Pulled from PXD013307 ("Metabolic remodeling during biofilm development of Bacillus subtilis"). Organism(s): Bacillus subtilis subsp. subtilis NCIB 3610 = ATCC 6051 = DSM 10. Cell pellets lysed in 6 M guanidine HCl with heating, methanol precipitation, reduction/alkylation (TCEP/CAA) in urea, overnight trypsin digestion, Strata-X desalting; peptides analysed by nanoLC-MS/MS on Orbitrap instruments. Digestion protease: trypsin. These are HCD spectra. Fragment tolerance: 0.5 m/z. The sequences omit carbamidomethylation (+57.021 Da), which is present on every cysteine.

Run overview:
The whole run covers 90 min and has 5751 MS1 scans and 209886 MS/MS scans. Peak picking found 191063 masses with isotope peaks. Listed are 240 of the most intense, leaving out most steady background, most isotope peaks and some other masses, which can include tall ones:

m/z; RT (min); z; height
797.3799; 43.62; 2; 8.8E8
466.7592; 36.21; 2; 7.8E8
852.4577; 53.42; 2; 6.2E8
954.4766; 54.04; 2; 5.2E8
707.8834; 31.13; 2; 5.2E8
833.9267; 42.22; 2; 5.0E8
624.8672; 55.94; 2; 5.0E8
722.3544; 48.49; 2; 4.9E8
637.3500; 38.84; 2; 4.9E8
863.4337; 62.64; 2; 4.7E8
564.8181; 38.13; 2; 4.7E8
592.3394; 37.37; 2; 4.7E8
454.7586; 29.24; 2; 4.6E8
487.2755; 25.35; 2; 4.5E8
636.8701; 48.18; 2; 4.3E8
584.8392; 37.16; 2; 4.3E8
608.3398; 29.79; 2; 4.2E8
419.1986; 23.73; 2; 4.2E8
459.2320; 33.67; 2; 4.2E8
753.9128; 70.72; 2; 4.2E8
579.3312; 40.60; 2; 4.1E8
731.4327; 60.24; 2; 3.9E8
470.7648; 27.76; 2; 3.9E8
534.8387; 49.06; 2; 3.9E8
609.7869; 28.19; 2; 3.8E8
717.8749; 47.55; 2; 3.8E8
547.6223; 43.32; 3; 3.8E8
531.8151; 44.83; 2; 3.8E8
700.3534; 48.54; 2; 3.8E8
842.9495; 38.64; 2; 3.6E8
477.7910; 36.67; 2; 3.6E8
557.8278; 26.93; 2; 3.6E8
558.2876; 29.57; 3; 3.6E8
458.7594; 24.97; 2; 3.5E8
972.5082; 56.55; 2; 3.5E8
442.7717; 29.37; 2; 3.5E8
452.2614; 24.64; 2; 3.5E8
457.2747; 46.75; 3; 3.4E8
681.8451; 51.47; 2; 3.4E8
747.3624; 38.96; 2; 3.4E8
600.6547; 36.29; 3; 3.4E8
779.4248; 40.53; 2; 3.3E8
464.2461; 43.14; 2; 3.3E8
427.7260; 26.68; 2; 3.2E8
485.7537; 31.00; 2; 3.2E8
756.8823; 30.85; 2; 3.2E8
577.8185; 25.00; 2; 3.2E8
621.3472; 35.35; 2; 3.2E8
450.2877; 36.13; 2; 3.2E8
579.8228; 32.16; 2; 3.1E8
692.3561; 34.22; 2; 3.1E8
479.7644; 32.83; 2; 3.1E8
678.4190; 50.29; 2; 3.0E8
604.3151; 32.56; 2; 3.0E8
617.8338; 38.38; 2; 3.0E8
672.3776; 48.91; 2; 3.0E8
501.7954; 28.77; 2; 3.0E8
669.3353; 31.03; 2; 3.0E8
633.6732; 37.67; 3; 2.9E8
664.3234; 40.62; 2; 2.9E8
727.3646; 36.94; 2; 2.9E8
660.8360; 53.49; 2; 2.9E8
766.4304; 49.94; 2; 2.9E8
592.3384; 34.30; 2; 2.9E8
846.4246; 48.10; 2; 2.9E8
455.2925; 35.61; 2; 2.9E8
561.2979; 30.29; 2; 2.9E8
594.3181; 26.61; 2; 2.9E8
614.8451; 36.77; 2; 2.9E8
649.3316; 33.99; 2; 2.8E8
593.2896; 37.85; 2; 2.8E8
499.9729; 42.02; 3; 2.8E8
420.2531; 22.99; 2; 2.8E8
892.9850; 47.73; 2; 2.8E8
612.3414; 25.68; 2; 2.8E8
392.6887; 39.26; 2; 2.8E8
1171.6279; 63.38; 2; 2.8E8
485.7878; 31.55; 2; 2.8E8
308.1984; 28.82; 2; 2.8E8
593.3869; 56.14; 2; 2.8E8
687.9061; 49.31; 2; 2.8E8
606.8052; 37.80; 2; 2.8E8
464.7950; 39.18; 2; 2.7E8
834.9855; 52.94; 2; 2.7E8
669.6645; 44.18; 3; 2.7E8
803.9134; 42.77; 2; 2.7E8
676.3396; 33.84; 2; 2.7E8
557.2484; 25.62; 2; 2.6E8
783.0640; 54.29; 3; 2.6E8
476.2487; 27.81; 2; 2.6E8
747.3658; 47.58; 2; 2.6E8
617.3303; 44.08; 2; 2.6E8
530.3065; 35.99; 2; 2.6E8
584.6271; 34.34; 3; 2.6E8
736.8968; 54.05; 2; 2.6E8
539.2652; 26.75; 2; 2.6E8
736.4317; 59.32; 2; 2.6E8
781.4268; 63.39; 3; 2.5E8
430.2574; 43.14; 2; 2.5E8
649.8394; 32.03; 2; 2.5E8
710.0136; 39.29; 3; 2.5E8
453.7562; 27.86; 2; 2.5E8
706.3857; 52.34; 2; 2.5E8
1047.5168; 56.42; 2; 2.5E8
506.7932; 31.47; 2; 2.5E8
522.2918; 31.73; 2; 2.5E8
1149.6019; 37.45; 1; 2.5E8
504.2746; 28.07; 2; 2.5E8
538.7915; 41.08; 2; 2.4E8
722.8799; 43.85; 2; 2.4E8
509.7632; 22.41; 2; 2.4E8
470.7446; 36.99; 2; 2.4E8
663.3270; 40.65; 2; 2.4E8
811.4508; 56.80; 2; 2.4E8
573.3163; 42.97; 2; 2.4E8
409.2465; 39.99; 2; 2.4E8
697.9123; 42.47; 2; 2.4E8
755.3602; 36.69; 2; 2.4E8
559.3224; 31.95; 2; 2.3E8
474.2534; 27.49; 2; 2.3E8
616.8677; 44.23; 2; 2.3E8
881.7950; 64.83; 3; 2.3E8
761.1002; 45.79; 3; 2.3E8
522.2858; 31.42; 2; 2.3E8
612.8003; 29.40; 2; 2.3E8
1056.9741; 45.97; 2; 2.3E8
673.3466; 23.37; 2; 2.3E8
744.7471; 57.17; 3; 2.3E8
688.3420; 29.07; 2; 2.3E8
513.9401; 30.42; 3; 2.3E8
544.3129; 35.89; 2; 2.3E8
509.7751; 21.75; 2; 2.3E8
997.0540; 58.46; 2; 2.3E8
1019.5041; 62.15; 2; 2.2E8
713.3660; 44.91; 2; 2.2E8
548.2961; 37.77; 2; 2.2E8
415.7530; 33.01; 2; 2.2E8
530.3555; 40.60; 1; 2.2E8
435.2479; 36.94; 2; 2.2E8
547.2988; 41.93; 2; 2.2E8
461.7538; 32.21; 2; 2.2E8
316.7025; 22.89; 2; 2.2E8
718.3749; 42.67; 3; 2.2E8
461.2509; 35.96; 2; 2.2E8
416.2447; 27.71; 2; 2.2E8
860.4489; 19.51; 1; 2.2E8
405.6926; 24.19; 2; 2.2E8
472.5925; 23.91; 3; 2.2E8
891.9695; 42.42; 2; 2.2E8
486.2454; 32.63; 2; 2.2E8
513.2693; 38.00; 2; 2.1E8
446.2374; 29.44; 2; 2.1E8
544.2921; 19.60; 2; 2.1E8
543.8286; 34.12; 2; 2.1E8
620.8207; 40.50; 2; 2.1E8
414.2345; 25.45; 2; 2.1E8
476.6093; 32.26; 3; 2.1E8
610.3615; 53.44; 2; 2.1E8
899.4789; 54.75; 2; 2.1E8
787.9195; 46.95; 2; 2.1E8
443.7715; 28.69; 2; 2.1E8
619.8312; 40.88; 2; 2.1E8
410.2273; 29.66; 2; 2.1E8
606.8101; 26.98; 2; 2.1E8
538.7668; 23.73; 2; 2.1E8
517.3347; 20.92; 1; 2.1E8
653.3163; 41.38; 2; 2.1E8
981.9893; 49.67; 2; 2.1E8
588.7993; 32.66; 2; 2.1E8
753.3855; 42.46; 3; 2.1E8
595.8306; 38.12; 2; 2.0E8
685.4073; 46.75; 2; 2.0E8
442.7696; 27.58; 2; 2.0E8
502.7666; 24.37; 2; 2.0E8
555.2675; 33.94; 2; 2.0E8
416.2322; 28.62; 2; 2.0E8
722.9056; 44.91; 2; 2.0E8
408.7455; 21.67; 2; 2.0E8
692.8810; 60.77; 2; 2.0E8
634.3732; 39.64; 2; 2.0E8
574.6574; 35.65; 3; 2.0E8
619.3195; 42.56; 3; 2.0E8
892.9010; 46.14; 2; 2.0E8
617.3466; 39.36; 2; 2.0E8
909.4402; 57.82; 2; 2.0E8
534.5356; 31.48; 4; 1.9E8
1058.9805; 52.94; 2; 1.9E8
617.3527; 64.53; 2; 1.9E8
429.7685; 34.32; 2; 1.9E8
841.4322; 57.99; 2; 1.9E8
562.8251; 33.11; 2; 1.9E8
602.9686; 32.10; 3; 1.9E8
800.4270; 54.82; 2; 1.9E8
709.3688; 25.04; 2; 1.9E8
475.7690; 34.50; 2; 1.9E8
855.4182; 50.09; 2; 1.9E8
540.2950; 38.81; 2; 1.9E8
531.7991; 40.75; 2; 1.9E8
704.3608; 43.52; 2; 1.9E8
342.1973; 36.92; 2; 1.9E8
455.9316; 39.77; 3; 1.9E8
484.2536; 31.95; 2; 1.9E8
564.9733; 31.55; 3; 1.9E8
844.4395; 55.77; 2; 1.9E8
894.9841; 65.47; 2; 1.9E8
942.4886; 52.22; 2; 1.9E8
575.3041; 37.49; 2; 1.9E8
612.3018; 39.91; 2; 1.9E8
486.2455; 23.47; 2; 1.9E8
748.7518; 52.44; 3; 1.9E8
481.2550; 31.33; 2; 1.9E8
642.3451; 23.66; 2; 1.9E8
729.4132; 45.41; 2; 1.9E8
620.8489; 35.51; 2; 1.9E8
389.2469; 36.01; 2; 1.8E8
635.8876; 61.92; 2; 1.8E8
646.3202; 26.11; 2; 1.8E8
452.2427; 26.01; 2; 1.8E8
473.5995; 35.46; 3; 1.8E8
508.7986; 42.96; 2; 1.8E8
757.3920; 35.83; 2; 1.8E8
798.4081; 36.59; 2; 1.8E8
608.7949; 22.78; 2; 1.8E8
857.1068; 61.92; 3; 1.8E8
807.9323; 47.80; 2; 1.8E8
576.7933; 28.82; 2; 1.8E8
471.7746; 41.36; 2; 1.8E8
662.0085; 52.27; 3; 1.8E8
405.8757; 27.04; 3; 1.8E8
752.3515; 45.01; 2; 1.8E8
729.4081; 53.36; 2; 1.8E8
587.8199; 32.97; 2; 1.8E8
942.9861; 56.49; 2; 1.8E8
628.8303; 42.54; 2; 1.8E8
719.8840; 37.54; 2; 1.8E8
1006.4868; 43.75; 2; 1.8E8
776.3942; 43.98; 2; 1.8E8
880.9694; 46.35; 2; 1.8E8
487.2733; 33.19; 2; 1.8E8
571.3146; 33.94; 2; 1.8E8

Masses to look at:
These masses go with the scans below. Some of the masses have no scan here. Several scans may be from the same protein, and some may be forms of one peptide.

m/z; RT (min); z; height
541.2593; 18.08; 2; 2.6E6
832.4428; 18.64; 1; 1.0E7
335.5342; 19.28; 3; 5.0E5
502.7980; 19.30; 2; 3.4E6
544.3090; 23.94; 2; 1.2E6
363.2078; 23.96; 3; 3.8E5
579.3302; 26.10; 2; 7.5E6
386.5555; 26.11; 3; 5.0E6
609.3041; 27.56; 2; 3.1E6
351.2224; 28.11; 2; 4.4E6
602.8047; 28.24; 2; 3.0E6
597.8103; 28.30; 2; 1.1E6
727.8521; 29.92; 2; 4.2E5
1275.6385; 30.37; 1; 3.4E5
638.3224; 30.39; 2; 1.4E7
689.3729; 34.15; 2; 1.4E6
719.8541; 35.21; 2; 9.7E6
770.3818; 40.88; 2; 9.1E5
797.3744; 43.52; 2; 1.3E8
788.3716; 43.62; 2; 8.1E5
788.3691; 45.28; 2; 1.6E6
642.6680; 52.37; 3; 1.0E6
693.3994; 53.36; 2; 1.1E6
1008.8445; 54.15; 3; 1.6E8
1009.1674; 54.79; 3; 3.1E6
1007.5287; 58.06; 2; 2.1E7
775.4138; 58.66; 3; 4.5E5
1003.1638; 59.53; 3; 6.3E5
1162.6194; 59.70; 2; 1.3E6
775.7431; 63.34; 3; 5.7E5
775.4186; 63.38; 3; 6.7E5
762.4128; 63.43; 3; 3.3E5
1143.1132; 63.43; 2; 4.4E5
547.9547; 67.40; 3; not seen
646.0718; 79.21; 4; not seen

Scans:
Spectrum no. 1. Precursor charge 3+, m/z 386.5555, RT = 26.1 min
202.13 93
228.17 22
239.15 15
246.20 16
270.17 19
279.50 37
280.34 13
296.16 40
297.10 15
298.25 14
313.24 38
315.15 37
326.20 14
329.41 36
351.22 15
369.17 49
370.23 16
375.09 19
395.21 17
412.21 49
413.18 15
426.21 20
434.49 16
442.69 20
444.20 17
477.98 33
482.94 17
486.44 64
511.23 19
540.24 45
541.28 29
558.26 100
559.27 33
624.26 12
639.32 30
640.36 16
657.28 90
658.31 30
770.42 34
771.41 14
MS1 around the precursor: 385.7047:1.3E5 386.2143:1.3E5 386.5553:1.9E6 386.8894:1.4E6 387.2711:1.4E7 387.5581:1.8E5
Potential peptides:
1. DASNLVNK[Butyryl]VK	likely
2. DASNLVNKVK[Butyryl]	unlikely
These differ only in where the modification sits.
Matched peaks (first sequence): [(228.17, "y2-18"), (246.20, "y2"), (329.41, "y5^2"), (426.21, "y3-18"), (442.69, "y7^2"), (444.20, "y3"), (486.44, "y8^2"), (540.24, "y4-18"), (558.26, "y4"), (559.27, "y4+i"), (657.28, "y5"), (658.31, "y5+i"), (770.42, "y6"), (771.41, "y6+i")]

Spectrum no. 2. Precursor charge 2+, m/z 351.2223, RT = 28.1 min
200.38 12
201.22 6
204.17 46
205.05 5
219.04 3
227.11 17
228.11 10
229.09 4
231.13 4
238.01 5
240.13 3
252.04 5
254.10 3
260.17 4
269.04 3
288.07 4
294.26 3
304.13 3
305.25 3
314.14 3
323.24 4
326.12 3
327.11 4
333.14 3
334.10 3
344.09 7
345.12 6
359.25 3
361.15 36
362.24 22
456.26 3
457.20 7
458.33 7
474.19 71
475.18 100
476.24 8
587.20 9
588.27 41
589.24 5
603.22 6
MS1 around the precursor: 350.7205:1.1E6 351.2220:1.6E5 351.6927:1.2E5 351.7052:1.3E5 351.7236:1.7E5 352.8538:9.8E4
Potential peptides: no confident match

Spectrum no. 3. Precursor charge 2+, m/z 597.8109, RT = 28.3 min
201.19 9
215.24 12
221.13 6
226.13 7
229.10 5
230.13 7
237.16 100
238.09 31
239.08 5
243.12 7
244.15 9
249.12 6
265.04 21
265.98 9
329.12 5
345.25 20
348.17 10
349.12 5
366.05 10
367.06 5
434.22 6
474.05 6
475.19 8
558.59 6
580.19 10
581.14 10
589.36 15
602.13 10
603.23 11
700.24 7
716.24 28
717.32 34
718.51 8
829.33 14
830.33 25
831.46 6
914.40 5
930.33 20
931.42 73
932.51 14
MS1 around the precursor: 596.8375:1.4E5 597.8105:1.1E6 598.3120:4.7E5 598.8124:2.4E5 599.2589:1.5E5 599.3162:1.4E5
Potential peptides:
1. TYTLNQEGIR	confident
Matched peaks: [(237.16, "a2"), (265.04, "b2"), (345.25, "y3"), (348.17, "b3-18"), (366.05, "b3"), (474.05, "y4"), (602.13, "y5"), (716.24, "y6"), (829.33, "y7"), (930.33, "y8")]

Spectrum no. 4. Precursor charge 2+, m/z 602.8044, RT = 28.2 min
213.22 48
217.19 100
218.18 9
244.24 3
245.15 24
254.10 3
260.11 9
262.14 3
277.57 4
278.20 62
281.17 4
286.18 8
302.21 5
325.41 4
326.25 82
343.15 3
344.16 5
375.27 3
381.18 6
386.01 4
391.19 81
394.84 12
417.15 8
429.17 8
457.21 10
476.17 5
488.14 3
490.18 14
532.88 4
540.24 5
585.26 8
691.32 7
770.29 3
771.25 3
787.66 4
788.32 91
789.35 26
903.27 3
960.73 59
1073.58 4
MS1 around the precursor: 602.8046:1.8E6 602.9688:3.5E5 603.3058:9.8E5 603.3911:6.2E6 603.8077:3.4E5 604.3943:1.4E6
Potential peptides:
1. MIGDPSQTISR	confident
Matched peaks: [(217.19, "a2"), (244.24, "y2-18"), (245.15, "b2"), (262.14, "y2"), (302.21, "b3"), (375.27, "y3"), (394.84, "y7^2"), (417.15, "b4"), (476.17, "y4"), (691.32, "y6"), (770.29, "y7-18"), (788.32, "y7"), (789.35, "y7+i"), (960.73, "y9"), (1073.58, "y10")]

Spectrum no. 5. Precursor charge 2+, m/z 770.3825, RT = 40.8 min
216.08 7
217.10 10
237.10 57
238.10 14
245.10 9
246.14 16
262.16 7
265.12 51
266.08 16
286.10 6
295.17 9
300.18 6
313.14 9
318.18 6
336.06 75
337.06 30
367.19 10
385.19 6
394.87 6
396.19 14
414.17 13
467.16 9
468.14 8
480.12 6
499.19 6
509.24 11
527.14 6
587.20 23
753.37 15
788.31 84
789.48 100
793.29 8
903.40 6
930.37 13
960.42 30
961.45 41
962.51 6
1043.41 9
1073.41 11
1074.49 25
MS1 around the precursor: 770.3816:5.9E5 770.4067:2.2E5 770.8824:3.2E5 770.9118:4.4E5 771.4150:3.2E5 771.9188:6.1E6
Relative to scan 4, the neutral mass is about 335.16 Da heavier. The peaks in common include that scan's y2, y7, y7^2, y9 and y10.
Potential peptides:
1. TYAMIGDPSQTISR	confident
Matched peaks: [(237.10, "a2"), (245.10, "y2-17"), (262.16, "y2"), (265.12, "b2"), (318.18, "b3-18"), (336.06, "b3"), (394.87, "y7^2"), (467.16, "b4"), (587.20, "y5-17"), (788.31, "y7"), (903.40, "y8"), (960.42, "y9"), (1073.41, "y10")]

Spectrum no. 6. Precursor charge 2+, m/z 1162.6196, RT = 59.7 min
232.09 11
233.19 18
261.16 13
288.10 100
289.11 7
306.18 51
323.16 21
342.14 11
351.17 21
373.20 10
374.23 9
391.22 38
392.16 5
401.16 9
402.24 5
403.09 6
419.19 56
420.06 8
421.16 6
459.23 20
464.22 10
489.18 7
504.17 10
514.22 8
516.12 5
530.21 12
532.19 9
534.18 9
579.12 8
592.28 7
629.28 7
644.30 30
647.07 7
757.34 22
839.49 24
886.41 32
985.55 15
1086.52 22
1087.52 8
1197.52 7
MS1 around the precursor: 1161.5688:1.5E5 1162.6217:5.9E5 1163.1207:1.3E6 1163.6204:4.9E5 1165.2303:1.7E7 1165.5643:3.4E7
Potential peptides: none found

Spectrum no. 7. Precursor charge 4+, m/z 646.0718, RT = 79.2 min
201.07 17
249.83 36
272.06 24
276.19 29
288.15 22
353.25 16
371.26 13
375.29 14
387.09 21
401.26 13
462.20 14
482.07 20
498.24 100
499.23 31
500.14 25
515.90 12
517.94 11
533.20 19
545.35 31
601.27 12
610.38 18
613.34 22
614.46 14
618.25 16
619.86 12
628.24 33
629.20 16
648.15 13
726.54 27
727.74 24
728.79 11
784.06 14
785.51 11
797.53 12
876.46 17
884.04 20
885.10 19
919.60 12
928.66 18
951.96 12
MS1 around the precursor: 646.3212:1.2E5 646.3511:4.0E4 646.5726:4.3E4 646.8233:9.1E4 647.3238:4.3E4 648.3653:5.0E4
Potential peptides: no confident match

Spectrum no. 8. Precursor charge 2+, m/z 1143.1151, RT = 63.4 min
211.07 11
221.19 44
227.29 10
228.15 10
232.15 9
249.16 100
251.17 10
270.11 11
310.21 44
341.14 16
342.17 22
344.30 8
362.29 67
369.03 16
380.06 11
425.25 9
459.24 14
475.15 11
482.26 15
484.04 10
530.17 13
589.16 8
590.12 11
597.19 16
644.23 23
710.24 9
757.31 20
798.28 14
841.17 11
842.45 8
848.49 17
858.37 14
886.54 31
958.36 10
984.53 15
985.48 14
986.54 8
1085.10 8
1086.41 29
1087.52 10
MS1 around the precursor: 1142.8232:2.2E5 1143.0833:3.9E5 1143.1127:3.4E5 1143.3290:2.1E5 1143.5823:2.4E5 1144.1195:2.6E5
Potential peptides:
1. TFIIDPDGVIQTVEINAGGIGR	confident
Matched peaks: [(221.19, "a2"), (232.15, "y2"), (249.16, "b2"), (362.29, "b3"), (459.24, "y5"), (475.15, "b4"), (530.17, "y6"), (590.12, "b5"), (644.23, "y7"), (757.31, "y8"), (841.17, "b8-18"), (842.45, "b8-17"), (848.49, "y17^2"), (886.54, "y9"), (958.36, "b9"), (1086.41, "y11"), (1087.52, "y11+i")]

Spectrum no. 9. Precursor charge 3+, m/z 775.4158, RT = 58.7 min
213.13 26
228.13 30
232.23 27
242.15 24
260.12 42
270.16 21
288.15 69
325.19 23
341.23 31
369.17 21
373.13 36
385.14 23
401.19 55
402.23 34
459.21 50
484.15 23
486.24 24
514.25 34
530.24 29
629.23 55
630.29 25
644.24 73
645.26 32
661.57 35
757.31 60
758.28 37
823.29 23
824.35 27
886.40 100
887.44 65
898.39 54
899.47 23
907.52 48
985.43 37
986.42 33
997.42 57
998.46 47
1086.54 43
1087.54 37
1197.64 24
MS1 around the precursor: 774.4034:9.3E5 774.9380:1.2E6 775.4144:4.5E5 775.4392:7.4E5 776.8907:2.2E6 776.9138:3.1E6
Relative to scan 8, the neutral mass is about 39.01 Da heavier. Shared peaks include that scan's y2, y5, y6, y7, y8, y9 and y11. Moved by the same mass: scan 8's b2 to 288.15 (b3 here), b3 to 401.19 (b4 here), b4 to 514.25 (b5 here), b5 to 629.23 (b6 here), b9 to 997.42 (b10 here).
Potential peptides:
1. GT[Dehydrated]FIIDPDGVIQTVEINAGGIGR	likely
2. GTFIID[Dehydrated]PDGVIQTVEINAGGIGR	unlikely
3. GTFIIDPD[Dehydrated]GVIQTVEINAGGIGR	unlikely
These differ only in where the modification sits.
Matched peaks (first sequence): [(232.23, "y2"), (260.12, "a3"), (270.16, "b3-18"), (288.15, "b3"), (385.14, "y4-17"), (401.19, "b4"), (402.23, "y4"), (459.21, "y5"), (486.24, "a5"), (514.25, "b5"), (530.24, "y6"), (629.23, "b6"), (630.29, "b6+i"), (644.24, "y7"), (645.26, "y7+i"), (757.31, "y8"), (758.28, "y8+i"), (823.29, "b8-18"), (824.35, "b8-17"), (886.40, "y9"), (887.44, "y9+i"), (898.39, "b9"), (899.47, "b9+i"), (985.43, "y10"), (997.42, "b10"), (1086.54, "y11"), (1087.54, "y11+i"), (1197.64, "y12-17")]

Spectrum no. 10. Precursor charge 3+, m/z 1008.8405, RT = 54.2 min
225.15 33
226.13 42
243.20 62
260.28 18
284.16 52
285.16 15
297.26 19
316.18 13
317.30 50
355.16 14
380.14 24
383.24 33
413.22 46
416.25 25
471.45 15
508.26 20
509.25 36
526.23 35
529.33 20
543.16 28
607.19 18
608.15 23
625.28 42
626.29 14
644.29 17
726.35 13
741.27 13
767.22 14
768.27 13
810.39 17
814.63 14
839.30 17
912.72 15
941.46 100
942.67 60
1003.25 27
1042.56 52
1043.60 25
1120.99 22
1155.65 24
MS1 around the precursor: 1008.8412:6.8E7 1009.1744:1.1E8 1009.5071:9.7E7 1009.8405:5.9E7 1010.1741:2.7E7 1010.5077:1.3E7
Potential peptides:
1. QNPGEVCPAKWEEGGETLTPSLDLVGKI	probable
Matched peaks: [(225.15, "b2-18"), (243.20, "b2"), (260.28, "y2"), (317.30, "y3"), (380.14, "b4-17"), (416.25, "y4"), (471.45, "y9^2"), (508.26, "b5-18"), (526.23, "b5"), (529.33, "y5"), (607.19, "b6-18"), (608.15, "b6-17"), (625.28, "b6"), (626.29, "b6+i"), (644.29, "y6"), (767.22, "b7-18"), (941.46, "y9"), (1042.56, "y10"), (1043.60, "y10+i"), (1120.99, "y21^2"), (1155.65, "y11")]

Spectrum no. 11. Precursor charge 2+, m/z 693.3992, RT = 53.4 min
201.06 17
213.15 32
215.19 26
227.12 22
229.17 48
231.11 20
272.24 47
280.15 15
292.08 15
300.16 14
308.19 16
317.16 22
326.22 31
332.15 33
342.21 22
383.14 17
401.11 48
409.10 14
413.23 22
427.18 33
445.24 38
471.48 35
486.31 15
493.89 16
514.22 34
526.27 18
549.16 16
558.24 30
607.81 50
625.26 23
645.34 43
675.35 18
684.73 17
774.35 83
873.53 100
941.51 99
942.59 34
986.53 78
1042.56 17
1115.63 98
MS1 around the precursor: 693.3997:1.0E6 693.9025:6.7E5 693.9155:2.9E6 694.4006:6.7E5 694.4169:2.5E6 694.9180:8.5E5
Potential peptides:
1. ETLTPSLDLVGKI	possible
Matched peaks: [(213.15, "b2-18"), (231.11, "b2"), (300.16, "y3-17"), (317.16, "y3"), (326.22, "b3-18"), (427.18, "b4-18"), (445.24, "b4"), (471.48, "y9^2"), (514.22, "a5"), (941.51, "y9"), (942.59, "y9+i"), (1042.56, "y10")]

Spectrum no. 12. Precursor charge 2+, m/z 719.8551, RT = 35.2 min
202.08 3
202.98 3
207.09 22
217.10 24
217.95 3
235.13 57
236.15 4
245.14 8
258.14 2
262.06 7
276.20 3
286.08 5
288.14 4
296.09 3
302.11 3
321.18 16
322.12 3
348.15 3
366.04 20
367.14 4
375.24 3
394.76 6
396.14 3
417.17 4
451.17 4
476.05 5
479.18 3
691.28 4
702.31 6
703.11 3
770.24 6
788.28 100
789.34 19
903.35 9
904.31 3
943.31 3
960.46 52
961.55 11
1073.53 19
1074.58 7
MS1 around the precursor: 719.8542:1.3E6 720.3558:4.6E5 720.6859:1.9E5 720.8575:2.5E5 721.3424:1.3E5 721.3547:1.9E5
Compared with scan 5, this peptide measures about 101.05 Da lighter. Shared peaks include that scan's y2, y7, y7^2, y8, y9 and y10. Shifted by that mass: scan 5's b3 to 235.13 (b2 here), b4 to 366.04 (b3 here).
Potential peptides:
1. YAMIGDPSQTISR	confident
Matched peaks: [(207.09, "a2"), (217.10, "b2-18"), (235.13, "b2"), (245.14, "y2-17"), (262.06, "y2"), (348.15, "b3-18"), (366.04, "b3"), (367.14, "b3+i"), (375.24, "y3"), (394.76, "y7^2"), (451.17, "a4"), (476.05, "y4"), (479.18, "b4"), (691.28, "y6"), (770.24, "y7-18"), (788.28, "y7"), (789.34, "y7+i"), (903.35, "y8"), (904.31, "y8+i"), (943.31, "y9-17"), (960.46, "y9"), (961.55, "y9+i"), (1073.53, "y10"), (1074.58, "y10+i")]

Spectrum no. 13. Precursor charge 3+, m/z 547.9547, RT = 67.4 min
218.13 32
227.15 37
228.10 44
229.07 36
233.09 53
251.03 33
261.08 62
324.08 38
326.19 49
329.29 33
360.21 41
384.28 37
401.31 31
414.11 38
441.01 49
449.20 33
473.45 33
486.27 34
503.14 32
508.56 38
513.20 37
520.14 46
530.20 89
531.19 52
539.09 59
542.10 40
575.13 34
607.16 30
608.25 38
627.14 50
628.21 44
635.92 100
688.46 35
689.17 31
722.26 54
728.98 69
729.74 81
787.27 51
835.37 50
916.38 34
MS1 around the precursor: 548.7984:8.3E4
Potential peptides: not identified

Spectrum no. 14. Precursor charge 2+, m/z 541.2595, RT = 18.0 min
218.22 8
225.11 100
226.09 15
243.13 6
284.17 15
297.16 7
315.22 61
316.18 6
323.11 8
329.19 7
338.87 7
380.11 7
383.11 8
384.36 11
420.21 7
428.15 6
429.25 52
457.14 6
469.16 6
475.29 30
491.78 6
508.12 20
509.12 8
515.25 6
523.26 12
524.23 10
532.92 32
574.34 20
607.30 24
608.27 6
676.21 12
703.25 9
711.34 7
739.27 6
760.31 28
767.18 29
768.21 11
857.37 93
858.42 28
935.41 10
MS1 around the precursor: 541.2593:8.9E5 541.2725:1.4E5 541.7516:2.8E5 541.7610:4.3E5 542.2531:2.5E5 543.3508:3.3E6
Potential peptides: not identified

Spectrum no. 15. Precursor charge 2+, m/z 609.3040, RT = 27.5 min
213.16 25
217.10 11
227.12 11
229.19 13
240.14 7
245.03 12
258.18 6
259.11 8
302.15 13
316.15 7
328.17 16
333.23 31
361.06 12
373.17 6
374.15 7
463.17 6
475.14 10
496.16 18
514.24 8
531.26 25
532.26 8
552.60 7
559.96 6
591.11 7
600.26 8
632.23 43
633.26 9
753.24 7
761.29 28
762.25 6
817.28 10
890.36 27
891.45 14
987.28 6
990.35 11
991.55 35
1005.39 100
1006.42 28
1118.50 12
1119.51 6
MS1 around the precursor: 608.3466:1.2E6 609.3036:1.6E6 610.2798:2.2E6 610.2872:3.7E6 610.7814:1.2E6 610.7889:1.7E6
Potential peptides:
1. VLDEETGLADR	confident
Matched peaks: [(213.16, "b2"), (328.17, "b3"), (361.06, "y3"), (514.24, "y5-17"), (531.26, "y5"), (532.26, "y5+i"), (559.96, "y10^2"), (600.26, "p-18^2"), (632.23, "y6"), (633.26, "y6+i"), (761.29, "y7"), (762.25, "y7+i"), (890.36, "y8"), (891.45, "y8+i"), (987.28, "y9-18"), (1005.39, "y9"), (1006.42, "y9+i"), (1118.50, "y10"), (1119.51, "y10+i")]

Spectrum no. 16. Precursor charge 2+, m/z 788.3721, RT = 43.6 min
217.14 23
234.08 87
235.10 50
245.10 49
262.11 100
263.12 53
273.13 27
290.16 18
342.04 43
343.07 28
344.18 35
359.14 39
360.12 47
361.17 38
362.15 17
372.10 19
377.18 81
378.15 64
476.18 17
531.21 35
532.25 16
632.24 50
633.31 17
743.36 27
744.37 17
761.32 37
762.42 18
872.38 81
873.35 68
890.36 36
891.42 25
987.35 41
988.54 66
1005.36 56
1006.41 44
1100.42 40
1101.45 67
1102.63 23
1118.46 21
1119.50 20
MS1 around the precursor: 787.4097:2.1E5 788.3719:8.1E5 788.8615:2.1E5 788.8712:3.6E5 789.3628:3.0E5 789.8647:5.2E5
Potential peptides: unknown

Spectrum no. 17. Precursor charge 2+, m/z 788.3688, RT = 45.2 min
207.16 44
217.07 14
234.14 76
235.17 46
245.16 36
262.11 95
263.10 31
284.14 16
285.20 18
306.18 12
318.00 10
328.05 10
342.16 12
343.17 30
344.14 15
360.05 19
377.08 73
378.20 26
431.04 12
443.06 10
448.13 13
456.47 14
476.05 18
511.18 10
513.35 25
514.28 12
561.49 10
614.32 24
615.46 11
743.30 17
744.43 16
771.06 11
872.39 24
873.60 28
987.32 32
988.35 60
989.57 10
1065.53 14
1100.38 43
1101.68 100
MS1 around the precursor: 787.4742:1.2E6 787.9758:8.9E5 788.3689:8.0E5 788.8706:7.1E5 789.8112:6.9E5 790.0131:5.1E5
Potential peptides:
1. NFDVLDEETGLAD[Dehydrated]R	likely
Matched peaks: [(234.14, "a2"), (262.11, "b2"), (343.17, "y3"), (360.05, "b3-17"), (377.08, "b3"), (378.20, "b3+i"), (448.13, "a4"), (476.05, "b4"), (513.35, "y5"), (614.32, "y6"), (615.46, "y6+i"), (743.30, "y7"), (872.39, "y8"), (987.32, "y9"), (1100.38, "y10")]

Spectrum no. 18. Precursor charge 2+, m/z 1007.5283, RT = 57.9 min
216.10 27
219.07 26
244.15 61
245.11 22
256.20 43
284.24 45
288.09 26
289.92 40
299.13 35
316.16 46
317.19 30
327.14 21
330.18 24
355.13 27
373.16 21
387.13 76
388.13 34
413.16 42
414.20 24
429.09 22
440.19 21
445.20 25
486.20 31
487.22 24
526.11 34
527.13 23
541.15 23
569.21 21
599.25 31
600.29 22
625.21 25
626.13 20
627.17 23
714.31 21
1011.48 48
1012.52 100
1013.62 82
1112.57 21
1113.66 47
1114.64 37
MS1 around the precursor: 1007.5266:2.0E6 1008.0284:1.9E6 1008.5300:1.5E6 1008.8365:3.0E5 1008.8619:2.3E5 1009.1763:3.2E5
Potential peptides:
1. WEEGGETLTPSLDLVGK[Butyryl]I	possible
Matched peaks: [(288.09, "a2"), (316.16, "b2"), (330.18, "y2"), (387.13, "y3"), (445.20, "b3"), (486.20, "y4"), (541.15, "b5-18"), (599.25, "y5"), (714.31, "y6"), (1011.48, "y9"), (1112.57, "y10")]

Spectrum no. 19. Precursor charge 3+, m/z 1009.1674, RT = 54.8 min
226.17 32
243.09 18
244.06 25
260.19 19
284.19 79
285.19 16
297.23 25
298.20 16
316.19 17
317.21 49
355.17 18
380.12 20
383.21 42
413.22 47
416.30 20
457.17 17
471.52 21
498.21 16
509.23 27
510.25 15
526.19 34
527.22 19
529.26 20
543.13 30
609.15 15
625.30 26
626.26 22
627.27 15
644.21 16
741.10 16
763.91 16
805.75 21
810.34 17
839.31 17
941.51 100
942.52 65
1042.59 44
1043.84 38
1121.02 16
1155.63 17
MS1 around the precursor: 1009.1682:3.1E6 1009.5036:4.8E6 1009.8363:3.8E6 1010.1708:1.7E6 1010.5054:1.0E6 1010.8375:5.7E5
Against scan 10, this peptide measures about 0.98 Da heavier. Recurring here: scan 10's y3, y4, y5, y9, y9^2, y10, y11 and y21^2.
Potential peptides:
1. QN[Deamidated]PGEVCPAKWEEGGETLTPSLDLVGKI	possible
2. Q[Deamidated]NPGEVCPAKWEEGGETLTPSLDLVGKI	unlikely
These differ only in where the modification sits.
Matched peaks (first sequence): [(243.09, "y2-17"), (244.06, "b2"), (260.19, "y2"), (317.21, "y3"), (380.12, "b4-18"), (416.30, "y4"), (471.52, "y9^2"), (509.23, "b5-18"), (529.26, "y5"), (609.15, "b6-17"), (763.91, "b13^2"), (941.51, "y9"), (942.52, "y9+i"), (1042.59, "y10"), (1121.02, "y21^2"), (1155.63, "y11")]

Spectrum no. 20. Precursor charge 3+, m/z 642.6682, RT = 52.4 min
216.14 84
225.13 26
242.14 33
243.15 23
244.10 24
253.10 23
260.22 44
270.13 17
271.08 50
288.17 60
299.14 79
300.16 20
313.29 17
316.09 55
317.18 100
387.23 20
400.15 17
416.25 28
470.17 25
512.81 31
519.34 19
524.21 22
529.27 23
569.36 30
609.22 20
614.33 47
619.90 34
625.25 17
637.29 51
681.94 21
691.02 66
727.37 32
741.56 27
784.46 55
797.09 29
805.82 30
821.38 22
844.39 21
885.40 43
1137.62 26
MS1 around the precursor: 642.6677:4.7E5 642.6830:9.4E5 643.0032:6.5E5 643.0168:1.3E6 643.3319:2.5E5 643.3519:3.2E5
Compared with scan 10, this peptide measures about 1098.52 Da lighter. Shared peaks include scan 10's y2, y3, y4 and y5.
Potential peptides:
1. WEEGGETLT[Dehydrated]PSLDLVGKI	possible
2. WEEGGETLTPSLD[Dehydrated]LVGKI	unlikely
3. WEEGGETLTPS[Dehydrated]LDLVGKI	unlikely
These differ only in where the modification sits.
Matched peaks (first sequence): [(242.14, "y2-18"), (260.22, "y2"), (288.17, "a2"), (299.14, "y3-18"), (316.09, "b2"), (317.18, "y3"), (416.25, "y4"), (512.81, "y10^2"), (529.27, "y5"), (569.36, "y11^2"), (619.90, "y12^2"), (741.56, "y15^2"), (797.09, "y16-18^2 or b15-17^2"), (805.82, "y16^2 or b15^2"), (844.39, "y8"), (1137.62, "y11")]

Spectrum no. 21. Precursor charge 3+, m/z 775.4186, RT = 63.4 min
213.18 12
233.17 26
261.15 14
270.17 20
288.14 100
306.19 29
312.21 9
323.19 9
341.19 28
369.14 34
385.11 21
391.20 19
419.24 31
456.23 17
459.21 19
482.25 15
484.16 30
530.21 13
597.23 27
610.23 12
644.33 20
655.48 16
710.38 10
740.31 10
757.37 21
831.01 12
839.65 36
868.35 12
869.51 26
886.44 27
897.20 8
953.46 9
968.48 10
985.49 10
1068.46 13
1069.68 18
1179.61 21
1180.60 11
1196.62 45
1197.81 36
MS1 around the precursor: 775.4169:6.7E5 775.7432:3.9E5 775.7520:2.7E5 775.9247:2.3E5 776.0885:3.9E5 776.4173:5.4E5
Potential peptides: unidentified

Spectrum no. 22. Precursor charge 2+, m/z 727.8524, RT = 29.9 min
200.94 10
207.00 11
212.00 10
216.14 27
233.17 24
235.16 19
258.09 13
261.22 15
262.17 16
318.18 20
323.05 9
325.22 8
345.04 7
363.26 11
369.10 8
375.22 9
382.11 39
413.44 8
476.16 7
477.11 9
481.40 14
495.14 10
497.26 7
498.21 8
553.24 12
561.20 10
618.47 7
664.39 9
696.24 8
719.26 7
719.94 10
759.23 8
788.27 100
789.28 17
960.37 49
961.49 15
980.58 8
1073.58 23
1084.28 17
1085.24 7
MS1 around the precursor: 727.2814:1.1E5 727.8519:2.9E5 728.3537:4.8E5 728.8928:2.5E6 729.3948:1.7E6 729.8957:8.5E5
Compared with scan 12, the neutral mass is about 15.99 Da heavier. Shared peaks include scan 12's b2, y2, y3, y4, y7, y9 and y10. Shifted by that mass: scan 12's b3 to 382.11, b4 to 495.14.
Potential peptides:
1. YAM[Oxidation]IGDPSQTISR	confident
Matched peaks: [(207.00, "a2"), (235.16, "b2"), (262.17, "y2"), (375.22, "y3"), (382.11, "b3"), (476.16, "y4"), (477.11, "b4-18"), (495.14, "b4"), (788.27, "y7"), (789.28, "y7+i"), (960.37, "y9"), (961.49, "y9+i"), (1073.58, "y10")]

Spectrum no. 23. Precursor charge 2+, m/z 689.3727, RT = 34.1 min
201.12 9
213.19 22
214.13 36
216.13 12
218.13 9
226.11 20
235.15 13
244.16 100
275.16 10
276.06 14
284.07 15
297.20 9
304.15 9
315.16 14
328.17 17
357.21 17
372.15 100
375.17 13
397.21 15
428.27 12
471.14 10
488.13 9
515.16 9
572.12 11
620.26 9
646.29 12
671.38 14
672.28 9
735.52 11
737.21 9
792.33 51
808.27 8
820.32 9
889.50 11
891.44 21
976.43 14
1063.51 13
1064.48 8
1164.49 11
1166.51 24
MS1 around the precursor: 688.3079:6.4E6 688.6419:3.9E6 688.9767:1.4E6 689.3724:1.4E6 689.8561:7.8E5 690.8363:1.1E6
Potential peptides:
1. VNTSSGQYIAIPK	confident
Matched peaks: [(214.13, "b2"), (226.11, "y2-18"), (244.16, "y2"), (297.20, "b3-18"), (315.16, "b3"), (357.21, "y3"), (428.27, "y4"), (471.14, "b5-18"), (646.29, "a7"), (820.32, "b8-17"), (889.50, "y8"), (976.43, "y9"), (1063.51, "y10"), (1064.48, "y10+i"), (1164.49, "y11")]

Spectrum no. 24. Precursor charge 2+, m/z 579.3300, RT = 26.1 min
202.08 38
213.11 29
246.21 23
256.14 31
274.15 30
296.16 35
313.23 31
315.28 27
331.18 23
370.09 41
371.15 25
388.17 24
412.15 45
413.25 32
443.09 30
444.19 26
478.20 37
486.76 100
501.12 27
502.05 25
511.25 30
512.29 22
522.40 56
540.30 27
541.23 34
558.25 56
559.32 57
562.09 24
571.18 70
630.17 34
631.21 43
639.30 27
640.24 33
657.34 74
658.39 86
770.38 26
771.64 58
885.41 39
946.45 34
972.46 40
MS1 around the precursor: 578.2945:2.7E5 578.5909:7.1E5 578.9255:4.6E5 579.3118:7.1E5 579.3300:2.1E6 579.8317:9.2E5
Potential peptides:
1. DASNLVNK[Butyryl]VK	probable
Matched peaks: [(246.21, "y2"), (274.15, "b3"), (370.09, "b4-18"), (388.17, "b4"), (443.09, "y7^2"), (501.12, "b5"), (540.30, "y4-18"), (558.25, "y4"), (657.34, "y5"), (770.38, "y6")]

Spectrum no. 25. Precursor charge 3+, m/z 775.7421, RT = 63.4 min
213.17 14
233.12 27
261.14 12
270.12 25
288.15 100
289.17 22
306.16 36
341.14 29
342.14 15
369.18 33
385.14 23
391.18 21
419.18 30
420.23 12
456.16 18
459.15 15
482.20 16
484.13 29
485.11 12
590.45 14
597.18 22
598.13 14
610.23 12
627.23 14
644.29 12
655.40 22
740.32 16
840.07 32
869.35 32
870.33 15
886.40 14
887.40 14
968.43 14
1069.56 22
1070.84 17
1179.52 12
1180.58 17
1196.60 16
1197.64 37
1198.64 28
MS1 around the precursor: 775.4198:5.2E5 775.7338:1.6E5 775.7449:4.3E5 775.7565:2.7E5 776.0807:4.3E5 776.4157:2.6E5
Potential peptides: none found

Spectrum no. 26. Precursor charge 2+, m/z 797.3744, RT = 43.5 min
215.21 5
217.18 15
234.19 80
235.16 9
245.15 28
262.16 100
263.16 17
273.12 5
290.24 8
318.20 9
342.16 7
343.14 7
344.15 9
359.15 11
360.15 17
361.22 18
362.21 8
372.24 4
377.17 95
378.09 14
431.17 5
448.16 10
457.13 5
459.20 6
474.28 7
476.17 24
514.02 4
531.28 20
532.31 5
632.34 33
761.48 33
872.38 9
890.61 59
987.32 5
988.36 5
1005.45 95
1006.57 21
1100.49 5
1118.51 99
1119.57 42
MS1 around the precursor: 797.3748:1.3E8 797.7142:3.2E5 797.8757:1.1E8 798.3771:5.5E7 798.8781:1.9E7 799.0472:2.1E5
Against scan 15, the neutral mass is about 376.14 Da heavier. Shared peaks include scan 15's y3, y5, y6, y7, y8, y9 and y10.
Potential peptides:
1. NFDVLDEETGLADR	confident
Matched peaks: [(234.19, "a2"), (245.15, "b2-17"), (262.16, "b2"), (273.12, "y2-17"), (290.24, "y2"), (343.14, "y3-18"), (344.15, "y3-17"), (359.15, "b3-18"), (360.15, "b3-17"), (361.22, "y3"), (372.24, "y7-18^2"), (377.17, "b3"), (378.09, "b3+i"), (448.16, "a4"), (457.13, "y4-17"), (459.20, "b4-17"), (474.28, "y4"), (476.17, "b4"), (531.28, "y5"), (532.31, "y5+i"), (632.34, "y6"), (761.48, "y7"), (872.38, "y8-18"), (890.61, "y8"), (987.32, "y9-18"), (988.36, "y9-17"), (1005.45, "y9"), (1006.57, "y9+i"), (1100.49, "y10-18"), (1118.51, "y10"), (1119.57, "y10+i")]

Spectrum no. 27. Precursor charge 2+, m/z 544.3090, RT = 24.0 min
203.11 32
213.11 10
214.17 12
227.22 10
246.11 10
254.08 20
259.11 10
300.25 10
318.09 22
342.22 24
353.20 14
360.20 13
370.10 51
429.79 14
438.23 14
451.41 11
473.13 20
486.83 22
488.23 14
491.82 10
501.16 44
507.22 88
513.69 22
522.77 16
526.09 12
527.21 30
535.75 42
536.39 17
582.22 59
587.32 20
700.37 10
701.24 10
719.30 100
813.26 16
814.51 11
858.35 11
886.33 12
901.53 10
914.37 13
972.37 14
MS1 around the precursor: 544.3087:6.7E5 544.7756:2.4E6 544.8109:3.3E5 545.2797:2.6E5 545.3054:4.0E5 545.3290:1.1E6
Against scan 24, this peptide measures about 70.04 Da lighter. Shared peaks include that scan's b5. Moved by the same mass: that scan's y4 to 488.23, y5 to 587.32, y6 to 700.37.
Potential peptides:
1. DASNLVNKVK	confident
Matched peaks: [(246.11, "y2 or a3"), (360.20, "a4"), (370.10, "b4-18"), (451.41, "y8^2"), (486.83, "y9^2"), (488.23, "y4"), (501.16, "b5"), (582.22, "b6-18"), (587.32, "y5"), (700.37, "y6"), (901.53, "y8"), (972.37, "y9")]

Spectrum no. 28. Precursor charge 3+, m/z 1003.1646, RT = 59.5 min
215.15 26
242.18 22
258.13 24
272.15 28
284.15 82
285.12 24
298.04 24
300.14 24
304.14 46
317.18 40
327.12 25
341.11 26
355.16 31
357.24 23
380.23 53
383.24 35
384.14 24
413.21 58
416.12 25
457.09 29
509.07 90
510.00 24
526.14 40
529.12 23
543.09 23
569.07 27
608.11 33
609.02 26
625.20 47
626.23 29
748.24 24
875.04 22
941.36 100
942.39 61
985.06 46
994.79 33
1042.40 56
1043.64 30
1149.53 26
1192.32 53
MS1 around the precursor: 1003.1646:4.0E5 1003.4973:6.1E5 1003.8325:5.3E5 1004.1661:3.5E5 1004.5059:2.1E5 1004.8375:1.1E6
Compared with scan 10, this peptide measures about 17.03 Da lighter. Recurring here: scan 10's y3, y4, y5, y9 and y10. Moved by the same mass: that scan's b5 to 509.07, b6 to 608.11.
Potential peptides:
1. [Gln->pyro-Glu]-QNPGEVCPAKWEEGGETLTPSLDLVGKI	probable
Matched peaks: [(242.18, "y2-18"), (300.14, "y3-17"), (317.18, "y3"), (380.23, "b4"), (416.12, "y4"), (509.07, "b5"), (510.00, "b5+i"), (529.12, "y5"), (608.11, "b6"), (941.36, "y9"), (942.39, "y9+i"), (1042.40, "y10")]

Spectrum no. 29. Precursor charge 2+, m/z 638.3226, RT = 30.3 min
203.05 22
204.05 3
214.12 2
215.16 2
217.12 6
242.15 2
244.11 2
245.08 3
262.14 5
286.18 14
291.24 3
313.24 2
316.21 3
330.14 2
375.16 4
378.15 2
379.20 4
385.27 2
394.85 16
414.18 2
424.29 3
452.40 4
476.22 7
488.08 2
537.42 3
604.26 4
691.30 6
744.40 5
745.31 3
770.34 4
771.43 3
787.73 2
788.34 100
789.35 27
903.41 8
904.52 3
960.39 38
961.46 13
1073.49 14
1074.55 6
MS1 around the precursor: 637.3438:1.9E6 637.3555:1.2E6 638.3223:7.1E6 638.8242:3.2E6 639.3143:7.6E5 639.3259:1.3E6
Compared with scan 4, the neutral mass is about 71.04 Da heavier. The peaks in common include that scan's y2, y3, y4, y6, y7, y7^2, y9 and y10. Moved by the same mass: scan 4's b2 to 316.21 (b3 here), b4 to 488.08 (b5 here).
Potential peptides:
1. AMIGDPSQTISR	confident
Matched peaks: [(203.05, "b2"), (244.11, "y2-18"), (245.08, "y2-17"), (262.14, "y2"), (316.21, "b3"), (375.16, "y3"), (394.85, "y7^2"), (452.40, "y8^2"), (476.22, "y4"), (488.08, "b5"), (537.42, "y10^2"), (604.26, "y5"), (691.30, "y6"), (770.34, "y7-18"), (788.34, "y7"), (789.35, "y7+i"), (903.41, "y8"), (904.52, "y8+i"), (960.39, "y9"), (961.46, "y9+i"), (1073.49, "y10"), (1074.55, "y10+i")]

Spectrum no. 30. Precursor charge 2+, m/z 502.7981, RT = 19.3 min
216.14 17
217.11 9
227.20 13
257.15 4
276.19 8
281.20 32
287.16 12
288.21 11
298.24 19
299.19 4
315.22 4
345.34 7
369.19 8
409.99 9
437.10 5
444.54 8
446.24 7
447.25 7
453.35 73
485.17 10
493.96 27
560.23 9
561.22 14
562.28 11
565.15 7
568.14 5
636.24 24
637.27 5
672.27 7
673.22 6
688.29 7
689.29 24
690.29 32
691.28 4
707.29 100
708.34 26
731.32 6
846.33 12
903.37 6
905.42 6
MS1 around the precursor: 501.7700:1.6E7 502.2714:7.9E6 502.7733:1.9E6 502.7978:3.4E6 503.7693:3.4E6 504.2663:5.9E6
Potential peptides:
1. VK[Butyryl]AAQYVR	probable
Matched peaks: [(257.15, "y2-17"), (281.20, "b2-17"), (298.24, "b2"), (369.19, "b3"), (437.10, "y3"), (453.35, "y7^2"), (493.96, "p-18^2"), (565.15, "y4"), (568.14, "b5"), (636.24, "y5"), (637.27, "y5+i"), (689.29, "y6-18"), (690.29, "y6-17"), (691.28, "y6-17+i"), (707.29, "y6"), (708.34, "y6+i"), (731.32, "b6"), (905.42, "y7")]

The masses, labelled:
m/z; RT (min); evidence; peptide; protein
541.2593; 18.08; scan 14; unlabelled; -
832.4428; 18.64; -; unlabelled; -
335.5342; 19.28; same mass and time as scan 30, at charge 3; VK[Butyryl]AAQYVR; ahpC
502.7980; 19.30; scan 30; VK[Butyryl]AAQYVR; ahpC
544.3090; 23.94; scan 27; DASNLVNKVK; ahpC
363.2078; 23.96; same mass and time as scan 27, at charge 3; DASNLVNKVK; ahpC
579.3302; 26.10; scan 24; DASNLVNK[Butyryl]VK; ahpC
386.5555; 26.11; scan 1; DASNLVNK[Butyryl]VK (site uncertain); ahpC
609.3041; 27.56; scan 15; VLDEETGLADR; ahpC
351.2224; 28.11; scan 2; unlabelled; -
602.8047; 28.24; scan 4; MIGDPSQTISR; ahpC
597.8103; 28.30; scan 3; TYTLNQEGIR; ycxB
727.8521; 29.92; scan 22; YAM[Oxidation]IGDPSQTISR; ahpC
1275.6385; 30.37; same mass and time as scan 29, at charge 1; AMIGDPSQTISR; ahpC
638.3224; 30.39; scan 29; AMIGDPSQTISR; ahpC
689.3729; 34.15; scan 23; VNTSSGQYIAIPK; ycxB
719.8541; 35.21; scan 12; YAMIGDPSQTISR; ahpC
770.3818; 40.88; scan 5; TYAMIGDPSQTISR; ahpC
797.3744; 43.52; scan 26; NFDVLDEETGLADR; ahpC
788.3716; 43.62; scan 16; unlabelled; -
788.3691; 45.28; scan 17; NFDVLDEETGLAD[Dehydrated]R (uncertain); ahpC, if the peptide is right
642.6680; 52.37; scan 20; WEEGGETLT[Dehydrated]PSLDLVGKI (site uncertain); ahpC
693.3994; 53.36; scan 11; ETLTPSLDLVGKI (only a guess); ahpC, if the peptide is right
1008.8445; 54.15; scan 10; QNPGEVCPAKWEEGGETLTPSLDLVGKI; ahpC
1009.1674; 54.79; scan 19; QN[Deamidated]PGEVCPAKWEEGGETLTPSLDLVGKI (site uncertain); ahpC
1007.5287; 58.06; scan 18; WEEGGETLTPSLDLVGK[Butyryl]I (only a guess); ahpC, if the peptide is right
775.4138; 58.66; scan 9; GT[Dehydrated]FIIDPDGVIQTVEINAGGIGR (site uncertain); ahpC
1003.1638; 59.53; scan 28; [Gln->pyro-Glu]-QNPGEVCPAKWEEGGETLTPSLDLVGKI; ahpC
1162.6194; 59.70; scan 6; unlabelled; -
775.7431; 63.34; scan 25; unlabelled; -
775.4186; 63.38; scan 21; unlabelled; -
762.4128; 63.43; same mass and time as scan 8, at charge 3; TFIIDPDGVIQTVEINAGGIGR; ahpC
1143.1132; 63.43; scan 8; TFIIDPDGVIQTVEINAGGIGR; ahpC
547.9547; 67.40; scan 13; unlabelled; -
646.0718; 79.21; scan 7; unlabelled; -

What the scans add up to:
- Scans 1, 4, 5, 8, 9, 10, 12, 15, 19, 20, 22, 24, 26, 27, 28, 29 and 30: 12 peptides of Alkyl hydroperoxide reductase C (ahpC, P80239). These scans cover residues 93-187 of its 187 residues. Scans 11, 17 and 18 may belong here too.
- Scans 3 and 23: 2 peptides of Uncharacterized protein YcxB (ycxB, Q08793). These scans cover residues 105-114 and 141-153 of its 185 residues.